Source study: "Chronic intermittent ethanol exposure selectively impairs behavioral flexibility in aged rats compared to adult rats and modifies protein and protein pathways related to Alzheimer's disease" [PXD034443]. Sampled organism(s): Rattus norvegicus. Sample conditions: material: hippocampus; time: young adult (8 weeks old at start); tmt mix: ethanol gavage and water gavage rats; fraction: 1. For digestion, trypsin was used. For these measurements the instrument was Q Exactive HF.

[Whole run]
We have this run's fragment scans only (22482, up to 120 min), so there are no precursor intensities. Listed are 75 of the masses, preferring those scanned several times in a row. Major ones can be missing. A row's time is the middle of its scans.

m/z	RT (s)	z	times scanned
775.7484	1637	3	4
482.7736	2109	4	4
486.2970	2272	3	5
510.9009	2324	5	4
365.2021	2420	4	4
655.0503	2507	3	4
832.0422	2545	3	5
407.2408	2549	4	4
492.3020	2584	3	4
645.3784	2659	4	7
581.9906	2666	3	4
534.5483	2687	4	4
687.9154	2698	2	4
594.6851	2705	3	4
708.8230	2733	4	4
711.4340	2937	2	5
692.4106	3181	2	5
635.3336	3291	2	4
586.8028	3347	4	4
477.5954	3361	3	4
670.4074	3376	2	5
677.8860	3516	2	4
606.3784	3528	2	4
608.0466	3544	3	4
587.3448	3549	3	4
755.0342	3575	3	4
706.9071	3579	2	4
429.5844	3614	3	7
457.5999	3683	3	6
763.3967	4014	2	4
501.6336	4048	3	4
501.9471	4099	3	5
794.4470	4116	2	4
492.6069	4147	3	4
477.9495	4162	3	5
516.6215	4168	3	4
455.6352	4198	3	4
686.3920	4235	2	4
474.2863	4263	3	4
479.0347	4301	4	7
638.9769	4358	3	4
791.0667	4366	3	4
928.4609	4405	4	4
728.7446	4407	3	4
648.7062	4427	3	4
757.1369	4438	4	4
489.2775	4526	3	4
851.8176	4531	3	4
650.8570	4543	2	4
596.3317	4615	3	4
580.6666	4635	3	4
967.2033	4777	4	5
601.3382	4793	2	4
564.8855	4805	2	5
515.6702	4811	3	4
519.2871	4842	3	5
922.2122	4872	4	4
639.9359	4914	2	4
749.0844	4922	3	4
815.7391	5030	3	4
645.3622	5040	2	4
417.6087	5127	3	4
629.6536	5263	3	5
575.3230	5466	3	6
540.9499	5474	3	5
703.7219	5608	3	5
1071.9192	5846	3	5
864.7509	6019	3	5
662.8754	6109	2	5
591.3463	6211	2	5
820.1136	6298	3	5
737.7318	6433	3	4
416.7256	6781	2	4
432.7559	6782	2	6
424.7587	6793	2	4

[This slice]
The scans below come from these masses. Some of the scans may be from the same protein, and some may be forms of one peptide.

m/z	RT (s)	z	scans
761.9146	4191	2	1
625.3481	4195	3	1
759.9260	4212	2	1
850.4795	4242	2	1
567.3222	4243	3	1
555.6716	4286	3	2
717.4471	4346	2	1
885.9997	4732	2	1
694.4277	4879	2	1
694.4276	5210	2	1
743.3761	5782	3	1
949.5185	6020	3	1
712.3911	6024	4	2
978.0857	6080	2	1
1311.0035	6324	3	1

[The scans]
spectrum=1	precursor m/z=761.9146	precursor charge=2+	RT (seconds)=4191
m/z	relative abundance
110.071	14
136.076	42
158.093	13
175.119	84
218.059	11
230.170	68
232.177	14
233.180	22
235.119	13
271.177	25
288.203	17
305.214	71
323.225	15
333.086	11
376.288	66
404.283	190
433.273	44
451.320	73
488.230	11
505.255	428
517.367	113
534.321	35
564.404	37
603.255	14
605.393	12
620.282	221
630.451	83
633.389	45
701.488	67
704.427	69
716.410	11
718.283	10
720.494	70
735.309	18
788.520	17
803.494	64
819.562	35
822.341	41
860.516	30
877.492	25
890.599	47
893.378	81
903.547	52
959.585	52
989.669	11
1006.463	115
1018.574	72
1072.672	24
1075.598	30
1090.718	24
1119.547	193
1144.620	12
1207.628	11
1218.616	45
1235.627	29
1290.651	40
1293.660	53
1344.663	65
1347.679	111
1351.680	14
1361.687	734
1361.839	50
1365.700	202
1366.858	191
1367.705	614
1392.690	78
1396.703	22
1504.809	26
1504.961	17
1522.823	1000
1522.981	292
Peak labels:
ion	m/z
y1 +R	175.119
y2 +I	288.203
y4 +GC[Carbamidomethyl]	505.255
y5 +D	620.282
y6 +D	735.309
y7 +S	822.341
y8 +A	893.378
y9 +L	1006.463
y10 +I	1119.547
b1 +[TMTpro]-V	404.283
b2 +I	517.367
b3 +L	630.451
b4 +A	701.488
b5 +S	788.520
b6 +D	903.547
b7 +D	1018.574
b8 +G	1075.598
b9 +C[Carbamidomethyl]	1235.627
y1-NH3	158.093
y2-NH3	271.177
y4-NH3	488.230
y5-NH3	603.255
y6-NH3	718.283
a1	376.288
a9	1207.628
prec	1522.823
DGC[Carbamidomethyl] internal	333.086
intact tag	305.214
Possible identities: {"[TMTpro]-VILASDDGC[Carbamidomethyl]IR": "99%"}

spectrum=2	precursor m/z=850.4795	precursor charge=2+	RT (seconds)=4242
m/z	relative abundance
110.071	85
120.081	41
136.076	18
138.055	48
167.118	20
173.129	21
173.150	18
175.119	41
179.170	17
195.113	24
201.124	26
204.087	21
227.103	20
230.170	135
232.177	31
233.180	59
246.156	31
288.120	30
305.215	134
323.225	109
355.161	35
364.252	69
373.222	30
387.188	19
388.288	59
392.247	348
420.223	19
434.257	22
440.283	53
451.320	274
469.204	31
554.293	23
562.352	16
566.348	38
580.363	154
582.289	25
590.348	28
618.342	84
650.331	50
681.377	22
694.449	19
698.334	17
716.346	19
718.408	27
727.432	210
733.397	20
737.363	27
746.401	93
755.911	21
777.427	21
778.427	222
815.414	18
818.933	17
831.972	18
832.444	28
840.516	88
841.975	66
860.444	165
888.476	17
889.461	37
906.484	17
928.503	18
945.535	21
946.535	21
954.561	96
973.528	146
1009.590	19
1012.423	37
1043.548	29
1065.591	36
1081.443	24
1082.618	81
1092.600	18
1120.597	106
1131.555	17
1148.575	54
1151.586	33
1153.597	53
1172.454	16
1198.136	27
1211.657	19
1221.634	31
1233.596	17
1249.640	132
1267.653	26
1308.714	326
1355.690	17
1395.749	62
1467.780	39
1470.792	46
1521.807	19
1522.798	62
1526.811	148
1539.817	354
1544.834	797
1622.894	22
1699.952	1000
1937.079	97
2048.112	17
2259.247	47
Peak labels:
ion	m/z
y1 +K[TMTpro]	451.320
y2 +E	580.363
y3 +F	727.432
y4 +L	840.516
y5 +N	954.561
y6 +Q	1082.618
y7 +E	1211.657
y8 +P	1308.714
b1 +[TMTpro]-S	392.247
b3 +PE	618.342
b4 +Q	746.401
b5 +N	860.444
b6 +L	973.528
b7 +F	1120.597
b8 +E	1249.640
y2-H2O	562.352
y6-NH3	1065.591
a1	364.252
a3	590.348
a4	718.408
a5	832.444
a6	945.535
a7	1092.600
prec	1699.952
PEQ internal	355.161
PEQN internal	469.204
PEQNL internal	582.289
imm. F	120.081
intact tag	305.215
a6 13C	946.535
Possible identities: {"[TMTpro]-SPEQNLFEK[TMTpro]": "99%"}

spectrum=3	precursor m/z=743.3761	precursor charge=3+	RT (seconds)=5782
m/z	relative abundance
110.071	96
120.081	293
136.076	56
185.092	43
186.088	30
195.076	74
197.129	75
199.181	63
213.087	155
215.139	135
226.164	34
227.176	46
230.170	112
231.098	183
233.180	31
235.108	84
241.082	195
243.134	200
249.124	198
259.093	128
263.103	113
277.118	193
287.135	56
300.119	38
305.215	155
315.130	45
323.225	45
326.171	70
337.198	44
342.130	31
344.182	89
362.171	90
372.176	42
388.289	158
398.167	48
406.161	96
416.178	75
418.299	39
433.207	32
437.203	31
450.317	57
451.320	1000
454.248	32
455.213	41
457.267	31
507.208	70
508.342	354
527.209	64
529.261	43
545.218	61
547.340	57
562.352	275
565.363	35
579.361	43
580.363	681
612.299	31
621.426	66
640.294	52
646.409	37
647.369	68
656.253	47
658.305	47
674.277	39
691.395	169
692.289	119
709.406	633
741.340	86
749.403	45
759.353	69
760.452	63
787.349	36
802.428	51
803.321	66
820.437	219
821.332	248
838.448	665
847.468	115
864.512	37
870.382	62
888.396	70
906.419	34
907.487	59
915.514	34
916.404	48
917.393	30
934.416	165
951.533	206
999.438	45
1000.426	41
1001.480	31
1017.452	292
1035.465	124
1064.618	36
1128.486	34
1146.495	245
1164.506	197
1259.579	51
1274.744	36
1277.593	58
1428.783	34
Peak labels:
ion	m/z
y1 +K[TMTpro]	451.320
y1 2+	226.164
y2 +E	580.363
y3 +E	709.406
y4 +E	838.448
y5 +L	951.533
y6 +L	1064.618
b2 +FE	277.118
b3 +E	406.161
b4 +T	507.208
b6 +GQ	692.289
b7 +E	821.332
b8 +L	934.416
b9 +T	1035.465
b10 +E	1164.506
b11 +L	1277.593
y2-H2O	562.352
y3-H2O	691.395
y4-H2O	820.437
b6-H2O	674.277
b7-H2O	803.321
b8-H2O	916.404
b8-NH3	917.393
b9-H2O	1017.452
b10-H2O	1146.495
b11-H2O	1259.579
a2	249.124
a8	906.419
GQ internal	186.088
LT-H2O internal	197.129
LL-CO internal	199.181
ET-H2O internal	213.087
LT internal	215.139
LL internal	227.176
ET internal	231.098
EE-H2O internal	241.082
EL internal	243.134
EE internal	259.093
TGQ internal	287.135
GQE internal	315.130
ELT-H2O internal	326.171
ELT internal	344.182
LEE internal	372.176
ETGQ internal	416.178
LTEL internal	457.267
imm. F	120.081
intact tag	305.215
Possible identities: {"FEETGQELTELLEEEK[TMTpro]": "99%"}

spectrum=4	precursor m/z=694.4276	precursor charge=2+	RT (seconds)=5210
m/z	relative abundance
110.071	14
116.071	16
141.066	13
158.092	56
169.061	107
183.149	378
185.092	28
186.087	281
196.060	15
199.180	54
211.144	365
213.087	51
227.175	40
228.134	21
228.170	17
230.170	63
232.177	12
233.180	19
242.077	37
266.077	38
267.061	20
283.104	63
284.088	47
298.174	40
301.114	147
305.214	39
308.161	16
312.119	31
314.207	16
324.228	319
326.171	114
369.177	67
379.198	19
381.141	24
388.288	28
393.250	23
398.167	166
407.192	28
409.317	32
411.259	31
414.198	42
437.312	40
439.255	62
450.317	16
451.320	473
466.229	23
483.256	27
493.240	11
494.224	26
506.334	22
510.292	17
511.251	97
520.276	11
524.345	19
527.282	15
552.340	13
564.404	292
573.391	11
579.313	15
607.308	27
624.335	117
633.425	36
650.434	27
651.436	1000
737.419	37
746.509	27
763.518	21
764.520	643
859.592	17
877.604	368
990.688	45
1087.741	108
Peak labels:
ion	m/z
y1 +K[TMTpro]	451.320
y2 +L	564.404
y3 +S	651.436
y4 +I	764.520
y5 +L	877.604
y6 +I	990.688
y7 +P	1087.741
b2 +NA	186.087
b3 +D	301.114
b4 +P	398.167
b5 +I	511.251
b6 +L	624.335
b7 +I	737.419
y3-H2O	633.425
y4-H2O	746.509
y5-H2O	859.592
b2-NH3	169.061
b3-H2O	283.104
b3-NH3	284.088
b4-NH3	381.141
b5-H2O	493.240
b5-NH3	494.224
b6-NH3	607.308
a2	158.092
a5	483.256
PI-CO internal	183.149
DP-CO internal	185.092
IL-CO internal	199.180
PI internal	211.144
DP internal	213.087
IL internal	227.175
LIS internal	314.207
PIL internal	324.228
DPI internal	326.171
PILI internal	437.312
DPIL internal	439.255
PILIS internal	524.345
intact tag	305.214
Possible identities: {"NADPILISLK[TMTpro]": "99%"}

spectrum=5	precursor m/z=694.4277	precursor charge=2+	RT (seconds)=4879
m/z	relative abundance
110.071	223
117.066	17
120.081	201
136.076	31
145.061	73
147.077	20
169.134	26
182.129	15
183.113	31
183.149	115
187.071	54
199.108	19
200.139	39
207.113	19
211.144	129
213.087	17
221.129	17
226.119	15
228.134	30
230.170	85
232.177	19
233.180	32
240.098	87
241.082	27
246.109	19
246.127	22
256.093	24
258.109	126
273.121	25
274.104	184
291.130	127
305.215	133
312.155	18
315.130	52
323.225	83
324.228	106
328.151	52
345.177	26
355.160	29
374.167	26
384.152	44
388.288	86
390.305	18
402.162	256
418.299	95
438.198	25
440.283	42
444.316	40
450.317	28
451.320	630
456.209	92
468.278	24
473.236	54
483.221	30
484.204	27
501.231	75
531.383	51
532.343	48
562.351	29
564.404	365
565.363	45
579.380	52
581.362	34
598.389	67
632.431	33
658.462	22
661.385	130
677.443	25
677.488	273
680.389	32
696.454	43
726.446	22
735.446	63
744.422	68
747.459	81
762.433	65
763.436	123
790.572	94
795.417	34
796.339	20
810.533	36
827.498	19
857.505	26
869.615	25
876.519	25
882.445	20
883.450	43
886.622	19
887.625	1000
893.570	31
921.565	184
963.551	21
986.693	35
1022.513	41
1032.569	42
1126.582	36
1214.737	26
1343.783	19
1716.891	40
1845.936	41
Peak labels:
ion	m/z
y1 +K[TMTpro]	451.320
y2 +L	564.404
y3 +L	677.488
y4 +L	790.572
y5 +P	887.625
y5 2+	444.316
y6 +V	986.693
b2 +SG	145.061
b3 +E	274.104
b4 +Q	402.162
b5 +V	501.231
b3-H2O	256.093
b4-H2O	384.152
b5-H2O	483.221
b5-NH3	484.204
a2	117.066
a3	246.109
a4	374.167
a5	473.236
PL-CO internal	183.149
GE internal	187.071
QV-CO internal	200.139
PL internal	211.144
QV internal	228.134
EQ-H2O internal	240.098
EQ internal	258.109
GEQ internal	315.130
PLL internal	324.228
intact tag	305.215
Possible identities: {"SGEQVPLLLK[TMTpro]": "99%"}

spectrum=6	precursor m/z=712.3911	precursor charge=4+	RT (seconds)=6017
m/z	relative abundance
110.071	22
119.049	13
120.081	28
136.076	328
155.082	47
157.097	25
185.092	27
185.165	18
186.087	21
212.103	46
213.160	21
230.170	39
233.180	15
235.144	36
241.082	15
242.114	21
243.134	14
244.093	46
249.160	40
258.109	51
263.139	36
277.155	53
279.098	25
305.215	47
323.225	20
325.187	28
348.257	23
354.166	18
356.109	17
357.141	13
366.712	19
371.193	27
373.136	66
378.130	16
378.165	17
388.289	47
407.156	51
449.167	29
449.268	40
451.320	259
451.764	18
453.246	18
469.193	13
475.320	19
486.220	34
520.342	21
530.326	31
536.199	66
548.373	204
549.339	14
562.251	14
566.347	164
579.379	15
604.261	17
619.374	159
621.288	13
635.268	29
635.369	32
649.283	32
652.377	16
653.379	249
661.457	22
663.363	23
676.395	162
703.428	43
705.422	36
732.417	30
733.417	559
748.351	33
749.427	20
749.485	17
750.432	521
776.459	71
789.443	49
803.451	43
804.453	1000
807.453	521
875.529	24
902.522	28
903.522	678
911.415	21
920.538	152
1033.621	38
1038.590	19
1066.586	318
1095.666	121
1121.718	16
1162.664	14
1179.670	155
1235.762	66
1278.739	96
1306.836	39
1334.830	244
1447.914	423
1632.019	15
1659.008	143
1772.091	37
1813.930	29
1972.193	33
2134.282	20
Peak labels:
ion	m/z
y1 +K[TMTpro]	451.320
y2 +D	566.347
y3 +S	653.379
y4 +P	750.432
y5 +G	807.453
y6 +L	920.538
y7 +L	1033.621
y8 +E	1162.664
b2 +[TMTpro]-GS	449.268
b4 +VA	619.374
b5 +G	676.395
b6 +G	733.417
b7 +A	804.453
b8 +V	903.522
b9 +Y	1066.586
b10 +L	1179.670
b11 +V	1278.739
b15	1813.930
y3-H2O	635.369
y4-H2O	732.417
y4-H2O 2+	366.712
y5-H2O	789.443
y6-H2O	902.522
y6-H2O 2+	451.764
b3-H2O	530.326
a3	520.342
a6	705.422
a7	776.459
a8	875.529
a9	1038.590
GP internal	155.082
PS-CO internal	157.097
PS internal	185.092
LV-CO internal	185.165
AGG internal	186.087
LV internal	213.160
VY-CO internal	235.144
GPS internal	242.114
EL internal	243.134
DQ internal	244.093
YL-CO internal	249.160
QE internal	258.109
VY internal	263.139
YL internal	277.155
YD internal	279.098
GPSD internal	357.141
QEL internal	371.193
DQE internal	373.136
VYD internal	378.165
YDQ internal	407.156
DQEL internal	486.220
YDQE internal	536.199
imm. Y	136.076
intact tag	305.215
Possible identities: {"[TMTpro]-GSVAGGAVYLVYDQELLGPSDK[TMTpro]": "99%"}

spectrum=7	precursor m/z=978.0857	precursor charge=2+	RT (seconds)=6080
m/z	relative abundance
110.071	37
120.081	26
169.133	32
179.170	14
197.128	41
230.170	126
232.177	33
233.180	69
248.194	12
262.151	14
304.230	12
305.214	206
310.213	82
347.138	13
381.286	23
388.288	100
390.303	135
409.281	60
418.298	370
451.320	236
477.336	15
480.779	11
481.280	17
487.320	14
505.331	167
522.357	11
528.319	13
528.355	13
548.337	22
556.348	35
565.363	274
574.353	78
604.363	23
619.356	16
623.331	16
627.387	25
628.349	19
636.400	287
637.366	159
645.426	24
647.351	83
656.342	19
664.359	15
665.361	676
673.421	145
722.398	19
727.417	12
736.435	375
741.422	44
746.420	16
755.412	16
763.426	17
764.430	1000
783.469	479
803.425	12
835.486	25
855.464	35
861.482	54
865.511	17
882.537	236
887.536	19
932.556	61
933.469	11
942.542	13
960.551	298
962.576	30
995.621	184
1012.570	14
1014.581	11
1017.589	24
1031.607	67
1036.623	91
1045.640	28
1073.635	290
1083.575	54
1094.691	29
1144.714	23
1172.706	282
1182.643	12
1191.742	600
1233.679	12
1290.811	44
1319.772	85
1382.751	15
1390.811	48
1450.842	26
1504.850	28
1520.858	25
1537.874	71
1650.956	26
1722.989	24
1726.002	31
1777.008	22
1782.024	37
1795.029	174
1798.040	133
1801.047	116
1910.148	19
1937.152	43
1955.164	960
Peak labels:
ion	m/z
y1 +K[TMTpro]	451.320
y2 +N	565.363
y3 +A	636.400
y4 +F	783.469
y5 +V	882.537
y6 +L	995.621
y7 +V	1094.691
y8 +P	1191.742
y9 +V	1290.811
y10 +C[Carbamidomethyl]	1450.842
y11 +S	1537.874
b1 +[TMTpro]-L	418.298
b2 +S	505.331
b3 +C[Carbamidomethyl]	665.361
b4 +V	764.430
b5 +P	861.482
b6 +V	960.551
b7 +L	1073.635
b8 +V	1172.706
b9 +F	1319.772
b10 +A	1390.811
b11 +N	1504.850
y2-NH3	548.337
y5-NH3	865.511
y11-NH3	1520.858
b2-H2O	487.320
b3-H2O	647.351
b4-H2O	746.420
b6-H2O	942.542
a1	390.303
a2	477.336
a3	637.366
a4	736.435
a6	932.556
a7	1045.640
a8	1144.714
prec	1955.164
VP-CO internal	169.133
VP internal	197.128
PVL internal	310.213
SC[Carbamidomethyl]V internal	347.138
VPVL internal	409.281
PVLVF internal	556.348
PVLVFA internal	627.387
imm. F	120.081
intact tag	305.214
Possible identities: {"[TMTpro]-LSC[Carbamidomethyl]VPVLVFANK[TMTpro]": "99%"}

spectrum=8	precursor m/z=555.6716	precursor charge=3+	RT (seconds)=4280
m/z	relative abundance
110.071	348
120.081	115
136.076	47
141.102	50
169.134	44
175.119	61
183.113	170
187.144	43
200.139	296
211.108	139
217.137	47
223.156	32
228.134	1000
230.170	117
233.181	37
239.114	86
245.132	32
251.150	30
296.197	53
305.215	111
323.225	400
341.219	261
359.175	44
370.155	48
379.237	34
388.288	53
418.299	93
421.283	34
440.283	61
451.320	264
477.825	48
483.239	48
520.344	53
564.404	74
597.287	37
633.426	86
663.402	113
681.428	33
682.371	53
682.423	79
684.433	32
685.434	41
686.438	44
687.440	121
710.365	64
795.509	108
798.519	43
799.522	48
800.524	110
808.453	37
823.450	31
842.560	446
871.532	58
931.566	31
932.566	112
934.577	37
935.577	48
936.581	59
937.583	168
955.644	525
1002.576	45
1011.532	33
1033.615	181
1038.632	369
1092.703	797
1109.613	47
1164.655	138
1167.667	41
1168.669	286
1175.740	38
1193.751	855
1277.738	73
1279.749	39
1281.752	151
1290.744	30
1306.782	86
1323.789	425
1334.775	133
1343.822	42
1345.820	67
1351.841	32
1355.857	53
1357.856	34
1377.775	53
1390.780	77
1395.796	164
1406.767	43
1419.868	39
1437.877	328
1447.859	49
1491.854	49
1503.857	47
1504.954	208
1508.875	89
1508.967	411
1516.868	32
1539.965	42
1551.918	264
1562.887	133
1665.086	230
Peak labels: -
Possible identities: no peptide assigned

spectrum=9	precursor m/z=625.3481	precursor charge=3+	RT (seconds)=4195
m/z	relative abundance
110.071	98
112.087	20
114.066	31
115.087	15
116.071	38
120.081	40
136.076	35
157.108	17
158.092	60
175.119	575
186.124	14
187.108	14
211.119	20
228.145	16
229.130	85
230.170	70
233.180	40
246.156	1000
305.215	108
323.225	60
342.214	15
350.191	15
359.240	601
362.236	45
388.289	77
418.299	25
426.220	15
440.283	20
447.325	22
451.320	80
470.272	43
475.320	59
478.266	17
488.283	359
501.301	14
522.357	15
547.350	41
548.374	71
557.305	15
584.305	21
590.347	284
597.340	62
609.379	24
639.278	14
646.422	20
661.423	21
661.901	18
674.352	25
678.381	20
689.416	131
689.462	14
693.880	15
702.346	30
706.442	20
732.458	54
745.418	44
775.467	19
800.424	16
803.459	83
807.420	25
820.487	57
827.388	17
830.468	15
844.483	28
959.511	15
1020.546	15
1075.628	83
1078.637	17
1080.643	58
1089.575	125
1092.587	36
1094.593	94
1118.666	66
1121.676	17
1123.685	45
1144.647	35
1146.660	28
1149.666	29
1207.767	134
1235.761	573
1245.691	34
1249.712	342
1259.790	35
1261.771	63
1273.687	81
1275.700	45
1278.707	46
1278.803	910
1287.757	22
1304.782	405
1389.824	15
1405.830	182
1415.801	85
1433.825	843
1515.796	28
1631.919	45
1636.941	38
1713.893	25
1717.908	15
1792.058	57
Peak labels:
ion	m/z
y1 +R	175.119
y2 +A	246.156
y3 +I	359.240
y4 +E	488.283
y5 +C[Trioxidation]	639.278
b1 +[TMTpro]-G	362.236
b2 +L	475.320
b3 +D	590.347
b4 +V	689.416
b5 +N	803.459
b6 +K[TMTpro]	1235.761
b7 2+ +C[Trioxidation]	693.880
b8 +E	1515.796
y1-H2O	157.108
y1-NH3	158.092
y2-H2O	228.145
y2-NH3	229.130
y3-NH3	342.214
y4-H2O	470.272
y7-H2O 2+	584.305
b6-H2O 2+	609.379
a2	447.325
a4	661.423
a5	775.467
a6	1207.767
NK[TMTpro] internal	547.350
VNK[TMTpro] internal	646.422
NK[TMTpro]C[Trioxidation]E internal	827.388
imm. R-NH3	112.087
intact tag	305.215
Possible identities: {"[TMTpro]-GLDVNK[TMTpro]C[Trioxidation]EIAR": "90%"}

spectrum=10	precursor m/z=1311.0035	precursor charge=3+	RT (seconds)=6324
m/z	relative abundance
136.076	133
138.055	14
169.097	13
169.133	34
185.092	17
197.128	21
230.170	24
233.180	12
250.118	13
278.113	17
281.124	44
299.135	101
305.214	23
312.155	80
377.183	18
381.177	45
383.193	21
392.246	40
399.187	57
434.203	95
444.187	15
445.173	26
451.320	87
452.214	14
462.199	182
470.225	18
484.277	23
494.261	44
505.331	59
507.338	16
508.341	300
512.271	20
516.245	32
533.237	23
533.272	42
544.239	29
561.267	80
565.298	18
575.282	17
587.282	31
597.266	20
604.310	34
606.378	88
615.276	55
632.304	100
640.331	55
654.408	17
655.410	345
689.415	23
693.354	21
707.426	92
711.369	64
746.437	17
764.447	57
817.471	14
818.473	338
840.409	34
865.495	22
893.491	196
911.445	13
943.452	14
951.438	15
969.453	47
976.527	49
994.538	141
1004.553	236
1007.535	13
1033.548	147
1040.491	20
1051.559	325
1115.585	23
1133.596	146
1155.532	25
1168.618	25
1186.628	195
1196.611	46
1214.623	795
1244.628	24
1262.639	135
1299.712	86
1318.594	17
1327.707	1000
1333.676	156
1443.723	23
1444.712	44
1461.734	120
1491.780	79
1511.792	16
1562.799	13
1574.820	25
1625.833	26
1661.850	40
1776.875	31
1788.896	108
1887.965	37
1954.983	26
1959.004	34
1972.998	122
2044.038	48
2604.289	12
Peak labels:
ion	m/z
y1 +K[TMTpro]	451.320
y2 +G	508.341
y3 +F	655.410
y4 +Y	818.473
y5 +W	1004.553
y6 +E	1133.596
y7 +E	1262.639
y8 +A	1333.676
y9 +Q	1461.734
y10 +I	1574.820
y11 +S	1661.850
y12 +D	1776.875
y14 +PV	1972.998
y15 +A	2044.038
y20	2604.289
b1 +[TMTpro]-S	392.246
b2 +L	505.331
b3 +T	606.378
b4 +T	707.426
b5 +G	764.447
b6 +E	893.491
b7 +T	994.538
b8 +G	1051.559
b9 +Y	1214.623
b10 +I	1327.707
b12 +PS	1511.792
b13 +N	1625.833
b14 +Y	1788.896
b15 +V	1887.965
b16 +A	1959.004
y6-H2O	1115.585
y7-H2O	1244.628
y9-H2O	1443.723
y9-NH3	1444.712
y14-H2O	1954.983
b4-H2O	689.415
b5-H2O	746.437
b7-H2O	976.527
b8-H2O	1033.548
b9-H2O	1196.611
a6	865.495
a9	1186.628
a10	1299.712
AP internal	169.097
PV-CO internal	169.133
PS internal	185.092
PV internal	197.128
NY-CO internal	250.118
NY internal	278.113
PSN-H2O internal	281.124
PSN internal	299.135
PVD internal	312.155
NYV internal	377.183
APVD internal	383.193
PVDS internal	399.187
EEW internal	445.173
PSNY internal	462.199
PVDSI internal	512.271
PSNYV internal	561.267
PSNYVA internal	632.304
PVDSIQ internal	640.331
imm. Y	136.076
intact tag	305.214
Possible identities: {"[TMTpro]-SLTTGETGYIPSNYVAPVDSIQAEEWYFGK[TMTpro]": "99%"}

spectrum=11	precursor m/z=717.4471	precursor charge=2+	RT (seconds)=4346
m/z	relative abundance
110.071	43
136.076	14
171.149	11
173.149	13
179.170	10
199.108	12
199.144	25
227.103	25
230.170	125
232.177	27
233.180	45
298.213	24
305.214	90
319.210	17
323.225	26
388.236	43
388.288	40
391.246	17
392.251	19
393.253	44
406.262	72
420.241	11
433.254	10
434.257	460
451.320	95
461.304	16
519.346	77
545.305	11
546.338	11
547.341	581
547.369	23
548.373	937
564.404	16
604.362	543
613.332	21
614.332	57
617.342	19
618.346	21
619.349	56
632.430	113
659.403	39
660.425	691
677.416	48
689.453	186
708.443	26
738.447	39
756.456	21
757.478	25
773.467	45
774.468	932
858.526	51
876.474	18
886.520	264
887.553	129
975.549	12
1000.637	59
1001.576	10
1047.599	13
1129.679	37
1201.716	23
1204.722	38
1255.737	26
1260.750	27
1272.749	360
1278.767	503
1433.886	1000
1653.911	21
Peak labels:
ion	m/z
y1 +K[TMTpro]	451.320
y2 +P	548.373
y3 +E	677.416
y4 +P	774.468
y5 +L	887.553
y6 +L	1000.637
b1 +[TMTpro]-E	434.257
b2 +L	547.341
b3 +L	660.425
b4 +P	757.478
b5 +E	886.520
y3-H2O	659.403
y4-H2O	756.456
a1	406.262
a2	519.346
a3	632.430
a5	858.526
prec-H2O 2+	708.443
prec	1433.886
PE-CO internal	199.108
PE internal	227.103
intact tag	305.214
Possible identities: {"[TMTpro]-ELLPEPK[TMTpro]": "99%"}

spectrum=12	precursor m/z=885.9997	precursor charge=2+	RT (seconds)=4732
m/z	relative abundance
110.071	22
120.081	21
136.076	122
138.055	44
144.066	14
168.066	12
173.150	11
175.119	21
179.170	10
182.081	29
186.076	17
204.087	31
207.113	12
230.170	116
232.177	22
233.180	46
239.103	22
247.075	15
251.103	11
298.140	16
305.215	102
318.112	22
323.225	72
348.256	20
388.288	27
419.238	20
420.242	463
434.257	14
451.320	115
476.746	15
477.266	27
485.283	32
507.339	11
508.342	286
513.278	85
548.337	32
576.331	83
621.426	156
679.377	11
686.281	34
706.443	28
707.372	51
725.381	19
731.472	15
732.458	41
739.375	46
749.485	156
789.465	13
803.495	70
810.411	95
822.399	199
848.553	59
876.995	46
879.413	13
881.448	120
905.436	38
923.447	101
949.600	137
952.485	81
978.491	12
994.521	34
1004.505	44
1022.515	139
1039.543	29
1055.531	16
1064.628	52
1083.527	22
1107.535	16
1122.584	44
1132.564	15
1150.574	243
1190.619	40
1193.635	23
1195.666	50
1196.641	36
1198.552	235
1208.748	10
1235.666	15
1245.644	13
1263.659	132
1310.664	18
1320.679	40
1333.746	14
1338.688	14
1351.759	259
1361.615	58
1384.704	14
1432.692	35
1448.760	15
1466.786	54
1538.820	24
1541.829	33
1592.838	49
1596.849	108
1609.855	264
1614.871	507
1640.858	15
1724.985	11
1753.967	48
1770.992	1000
Peak labels:
ion	m/z
y1 +K[TMTpro]	451.320
y2 +G	508.342
y3 +I	621.426
y4 +Q	749.485
y5 +V	848.553
y6 +T	949.600
y7 +D	1064.628
y8 +M	1195.666
y10 +GV	1351.759
b1 +[TMTpro]-N[Deamidated]	420.242
b2 +G	477.266
b3 +V	576.331
b4 +M	707.372
b5 +D	822.399
b6 +T	923.447
b7 +V	1022.515
b8 +Q	1150.574
b9 +I	1263.659
b10 +G	1320.679
y4-H2O	731.472
y4-NH3	732.458
y10-H2O	1333.746
b6-H2O	905.436
b7-H2O	1004.505
b8-H2O	1132.564
b9-H2O	1245.644
a3	548.337
a4	679.377
a7	994.521
a8	1122.584
a9	1235.666
prec-H2O 2+	876.995
prec	1770.992
MD internal	247.075
intact tag	305.215
Possible identities: {"[TMTpro]-N[Deamidated]GVMDTVQIGK[TMTpro]": "99%"}

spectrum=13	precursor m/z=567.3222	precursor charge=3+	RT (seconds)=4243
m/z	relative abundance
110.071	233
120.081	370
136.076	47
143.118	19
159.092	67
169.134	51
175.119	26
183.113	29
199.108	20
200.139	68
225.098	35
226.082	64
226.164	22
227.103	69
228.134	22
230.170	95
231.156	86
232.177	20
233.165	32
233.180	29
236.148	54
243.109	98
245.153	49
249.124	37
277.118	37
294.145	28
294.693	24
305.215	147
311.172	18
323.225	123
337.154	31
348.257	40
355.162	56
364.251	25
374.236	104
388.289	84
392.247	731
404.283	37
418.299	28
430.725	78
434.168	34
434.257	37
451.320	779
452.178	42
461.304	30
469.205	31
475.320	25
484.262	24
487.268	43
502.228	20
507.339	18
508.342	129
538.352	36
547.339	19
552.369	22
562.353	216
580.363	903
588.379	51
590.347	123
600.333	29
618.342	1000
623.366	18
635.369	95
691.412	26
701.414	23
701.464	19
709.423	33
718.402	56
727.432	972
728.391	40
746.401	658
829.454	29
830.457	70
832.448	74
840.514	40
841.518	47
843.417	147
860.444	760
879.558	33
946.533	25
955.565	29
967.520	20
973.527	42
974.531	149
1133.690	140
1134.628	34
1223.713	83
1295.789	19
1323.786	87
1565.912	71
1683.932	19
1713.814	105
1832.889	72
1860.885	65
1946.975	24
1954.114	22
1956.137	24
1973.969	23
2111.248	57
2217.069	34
The same neutral mass as scan 2, at another charge and at about the same time. Recurring here: that scan's b3, b4, b5, b6, y1, y2, y3 and y4.
Peak labels:
ion	m/z
y1 +K[TMTpro]	451.320
y1 2+	226.164
y2 +E	580.363
y3 +F	727.432
y4 +L	840.514
b1 +[TMTpro]-S	392.247
b3 +PE	618.342
b4 +Q	746.401
b5 +N	860.444
b6 +L	973.527
y2-H2O	562.353
y3-H2O	709.423
b3-H2O	600.333
b4-H2O	728.391
b5-NH3	843.417
a1	364.251
a2	461.304
a3	590.347
a4	718.402
a5	832.448
PE-CO internal	199.108
NL-CO internal	200.139
PE internal	227.103
NL internal	228.134
QN internal	243.109
FE-CO internal	249.124
FE internal	277.118
PEQ-H2O internal	337.154
PEQ internal	355.162
PEQN internal	469.205
imm. F	120.081
intact tag	305.215
Possible identities: {"[TMTpro]-SPEQNLFEK[TMTpro]": "99%"}

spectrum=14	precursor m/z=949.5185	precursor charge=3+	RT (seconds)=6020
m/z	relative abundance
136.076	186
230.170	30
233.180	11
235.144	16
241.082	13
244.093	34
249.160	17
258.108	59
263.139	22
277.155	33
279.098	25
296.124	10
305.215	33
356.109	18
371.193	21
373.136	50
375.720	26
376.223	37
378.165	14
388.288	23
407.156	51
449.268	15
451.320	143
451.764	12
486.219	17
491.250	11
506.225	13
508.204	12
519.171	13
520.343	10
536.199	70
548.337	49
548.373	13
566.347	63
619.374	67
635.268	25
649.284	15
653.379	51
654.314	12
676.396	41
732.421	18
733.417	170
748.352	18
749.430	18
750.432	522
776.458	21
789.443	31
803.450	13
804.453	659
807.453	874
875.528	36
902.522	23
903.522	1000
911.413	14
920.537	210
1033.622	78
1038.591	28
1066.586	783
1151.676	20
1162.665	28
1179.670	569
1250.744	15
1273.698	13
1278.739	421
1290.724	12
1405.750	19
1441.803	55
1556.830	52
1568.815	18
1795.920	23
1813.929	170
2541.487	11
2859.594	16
The same neutral mass as scan 6, at another charge and at about the same time. Recurring here: scan 6's y1, y2, y3, y4, y5, y6, y7 and y8.
Peak labels:
ion	m/z
y1 +K[TMTpro]	451.320
y2 +D	566.347
y3 +S	653.379
y4 +P	750.432
y4 2+	375.720
y5 +G	807.453
y6 +L	920.537
y7 +L	1033.622
y8 +E	1162.665
y9 +Q	1290.724
y10 +D	1405.750
y11 +Y	1568.815
b2 +[TMTpro]-GS	449.268
b3 +V	548.337
b4 +A	619.374
b5 +G	676.396
b6 +G	733.417
b7 +A	804.453
b8 +V	903.522
b9 +Y	1066.586
b10 +L	1179.670
b11 +V	1278.739
b12 +Y	1441.803
b13 +D	1556.830
b15 +QE	1813.929
y4-H2O	732.421
y5-H2O	789.443
y6-H2O	902.522
y6-H2O 2+	451.764
y9-NH3	1273.698
b15-H2O	1795.920
a3	520.343
a7	776.458
a8	875.528
a9	1038.591
a10	1151.676
a11	1250.744
VY-CO internal	235.144
DQ internal	244.093
YL-CO internal	249.160
QE internal	258.108
VY internal	263.139
YL internal	277.155
YD internal	279.098
QEL internal	371.193
DQE internal	373.136
VYL internal	376.223
VYD internal	378.165
YDQ internal	407.156
DQEL internal	486.219
LVYD internal	491.250
VYDQ internal	506.225
YDQE internal	536.199
imm. Y	136.076
intact tag	305.215
Possible identities: {"[TMTpro]-GSVAGGAVYLVYDQELLGPSDK[TMTpro]": "99%"}

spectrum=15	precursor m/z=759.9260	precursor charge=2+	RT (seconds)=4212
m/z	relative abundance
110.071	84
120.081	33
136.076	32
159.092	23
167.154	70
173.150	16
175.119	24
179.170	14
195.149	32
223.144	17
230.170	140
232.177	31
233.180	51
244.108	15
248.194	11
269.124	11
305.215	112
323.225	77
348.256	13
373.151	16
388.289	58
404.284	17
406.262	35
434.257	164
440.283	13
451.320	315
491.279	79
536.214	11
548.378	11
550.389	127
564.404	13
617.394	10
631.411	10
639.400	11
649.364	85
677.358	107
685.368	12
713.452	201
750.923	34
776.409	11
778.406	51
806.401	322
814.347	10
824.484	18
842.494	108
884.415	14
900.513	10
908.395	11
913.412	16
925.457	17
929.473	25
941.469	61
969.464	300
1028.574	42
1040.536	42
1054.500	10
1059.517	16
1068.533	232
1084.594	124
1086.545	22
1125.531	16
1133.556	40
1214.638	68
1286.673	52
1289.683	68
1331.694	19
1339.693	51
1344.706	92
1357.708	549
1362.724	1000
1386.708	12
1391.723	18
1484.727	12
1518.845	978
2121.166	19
Peak labels:
ion	m/z
y1 +K[TMTpro]	451.320
y2 +V	550.389
y3 +Y	713.452
y4 +E	842.494
y5 +W	1028.574
b1 +[TMTpro]-E	434.257
b2 +G	491.279
b3 +W	677.358
b4 +E	806.401
b5 +Y	969.464
b6 +V	1068.533
y4-H2O	824.484
a1	406.262
a3	649.364
a4	778.406
a5	941.469
a6	1040.536
prec-H2O 2+	750.923
prec	1518.845
GWE internal	373.151
GWEY internal	536.214
imm. Y	136.076
imm. W	159.092
intact tag	305.215
Possible identities: {"[TMTpro]-EGWEYVK[TMTpro]": "99%"}

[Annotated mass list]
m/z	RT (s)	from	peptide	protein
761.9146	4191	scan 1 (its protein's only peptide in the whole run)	[TMTpro]-VILASDDGC[Carbamidomethyl]IR	Wdr11 (rests on one peptide)
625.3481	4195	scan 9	[TMTpro]-GLDVNK[TMTpro]C[Trioxidation]EIAR	Coro1c
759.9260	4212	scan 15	[TMTpro]-EGWEYVK[TMTpro]	Micos13
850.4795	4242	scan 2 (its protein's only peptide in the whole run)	[TMTpro]-SPEQNLFEK[TMTpro]	Panx2 (rests on one peptide)
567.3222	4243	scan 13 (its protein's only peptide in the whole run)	[TMTpro]-SPEQNLFEK[TMTpro]	Panx2 (rests on one peptide)
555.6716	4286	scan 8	unassigned	-
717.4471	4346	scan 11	[TMTpro]-ELLPEPK[TMTpro]	Apool
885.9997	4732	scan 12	[TMTpro]-N[Deamidated]GVMDTVQIGK[TMTpro]	Apool
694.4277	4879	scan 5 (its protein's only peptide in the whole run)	SGEQVPLLLK[TMTpro]	Vps16 (rests on one peptide)
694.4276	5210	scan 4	NADPILISLK[TMTpro]	Coro1c
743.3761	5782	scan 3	FEETGQELTELLEEEK[TMTpro]	Arl3
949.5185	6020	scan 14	[TMTpro]-GSVAGGAVYLVYDQELLGPSDK[TMTpro]	Micos13
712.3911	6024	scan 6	[TMTpro]-GSVAGGAVYLVYDQELLGPSDK[TMTpro]	Micos13
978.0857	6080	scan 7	[TMTpro]-LSC[Carbamidomethyl]VPVLVFANK[TMTpro]	Arl3
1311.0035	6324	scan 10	[TMTpro]-SLTTGETGYIPSNYVAPVDSIQAEEWYFGK[TMTpro]	Fyn

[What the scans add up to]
- Scans 3 and 7: 2 peptides of ADP-ribosylation factor-like protein 3 (Arl3, P37996). These scans cover residues 100-127 of its 182 residues.
- Scans 4 and 9: 2 peptides of Coronin (Coro1c, A6J220). These scans cover residues 324-334 and 382-391 of its 474 residues.
- Scans 6, 14 and 15: 2 peptides of MICOS complex subunit MIC13 (Micos13, M0R719). These scans cover residues 15-36 and 109-115 of its 119 residues.
- Scans 11 and 12: 2 peptides of MICOS complex subunit (Apool, A6IV95). These scans cover residues 88-98 and 190-196 of its 265 residues.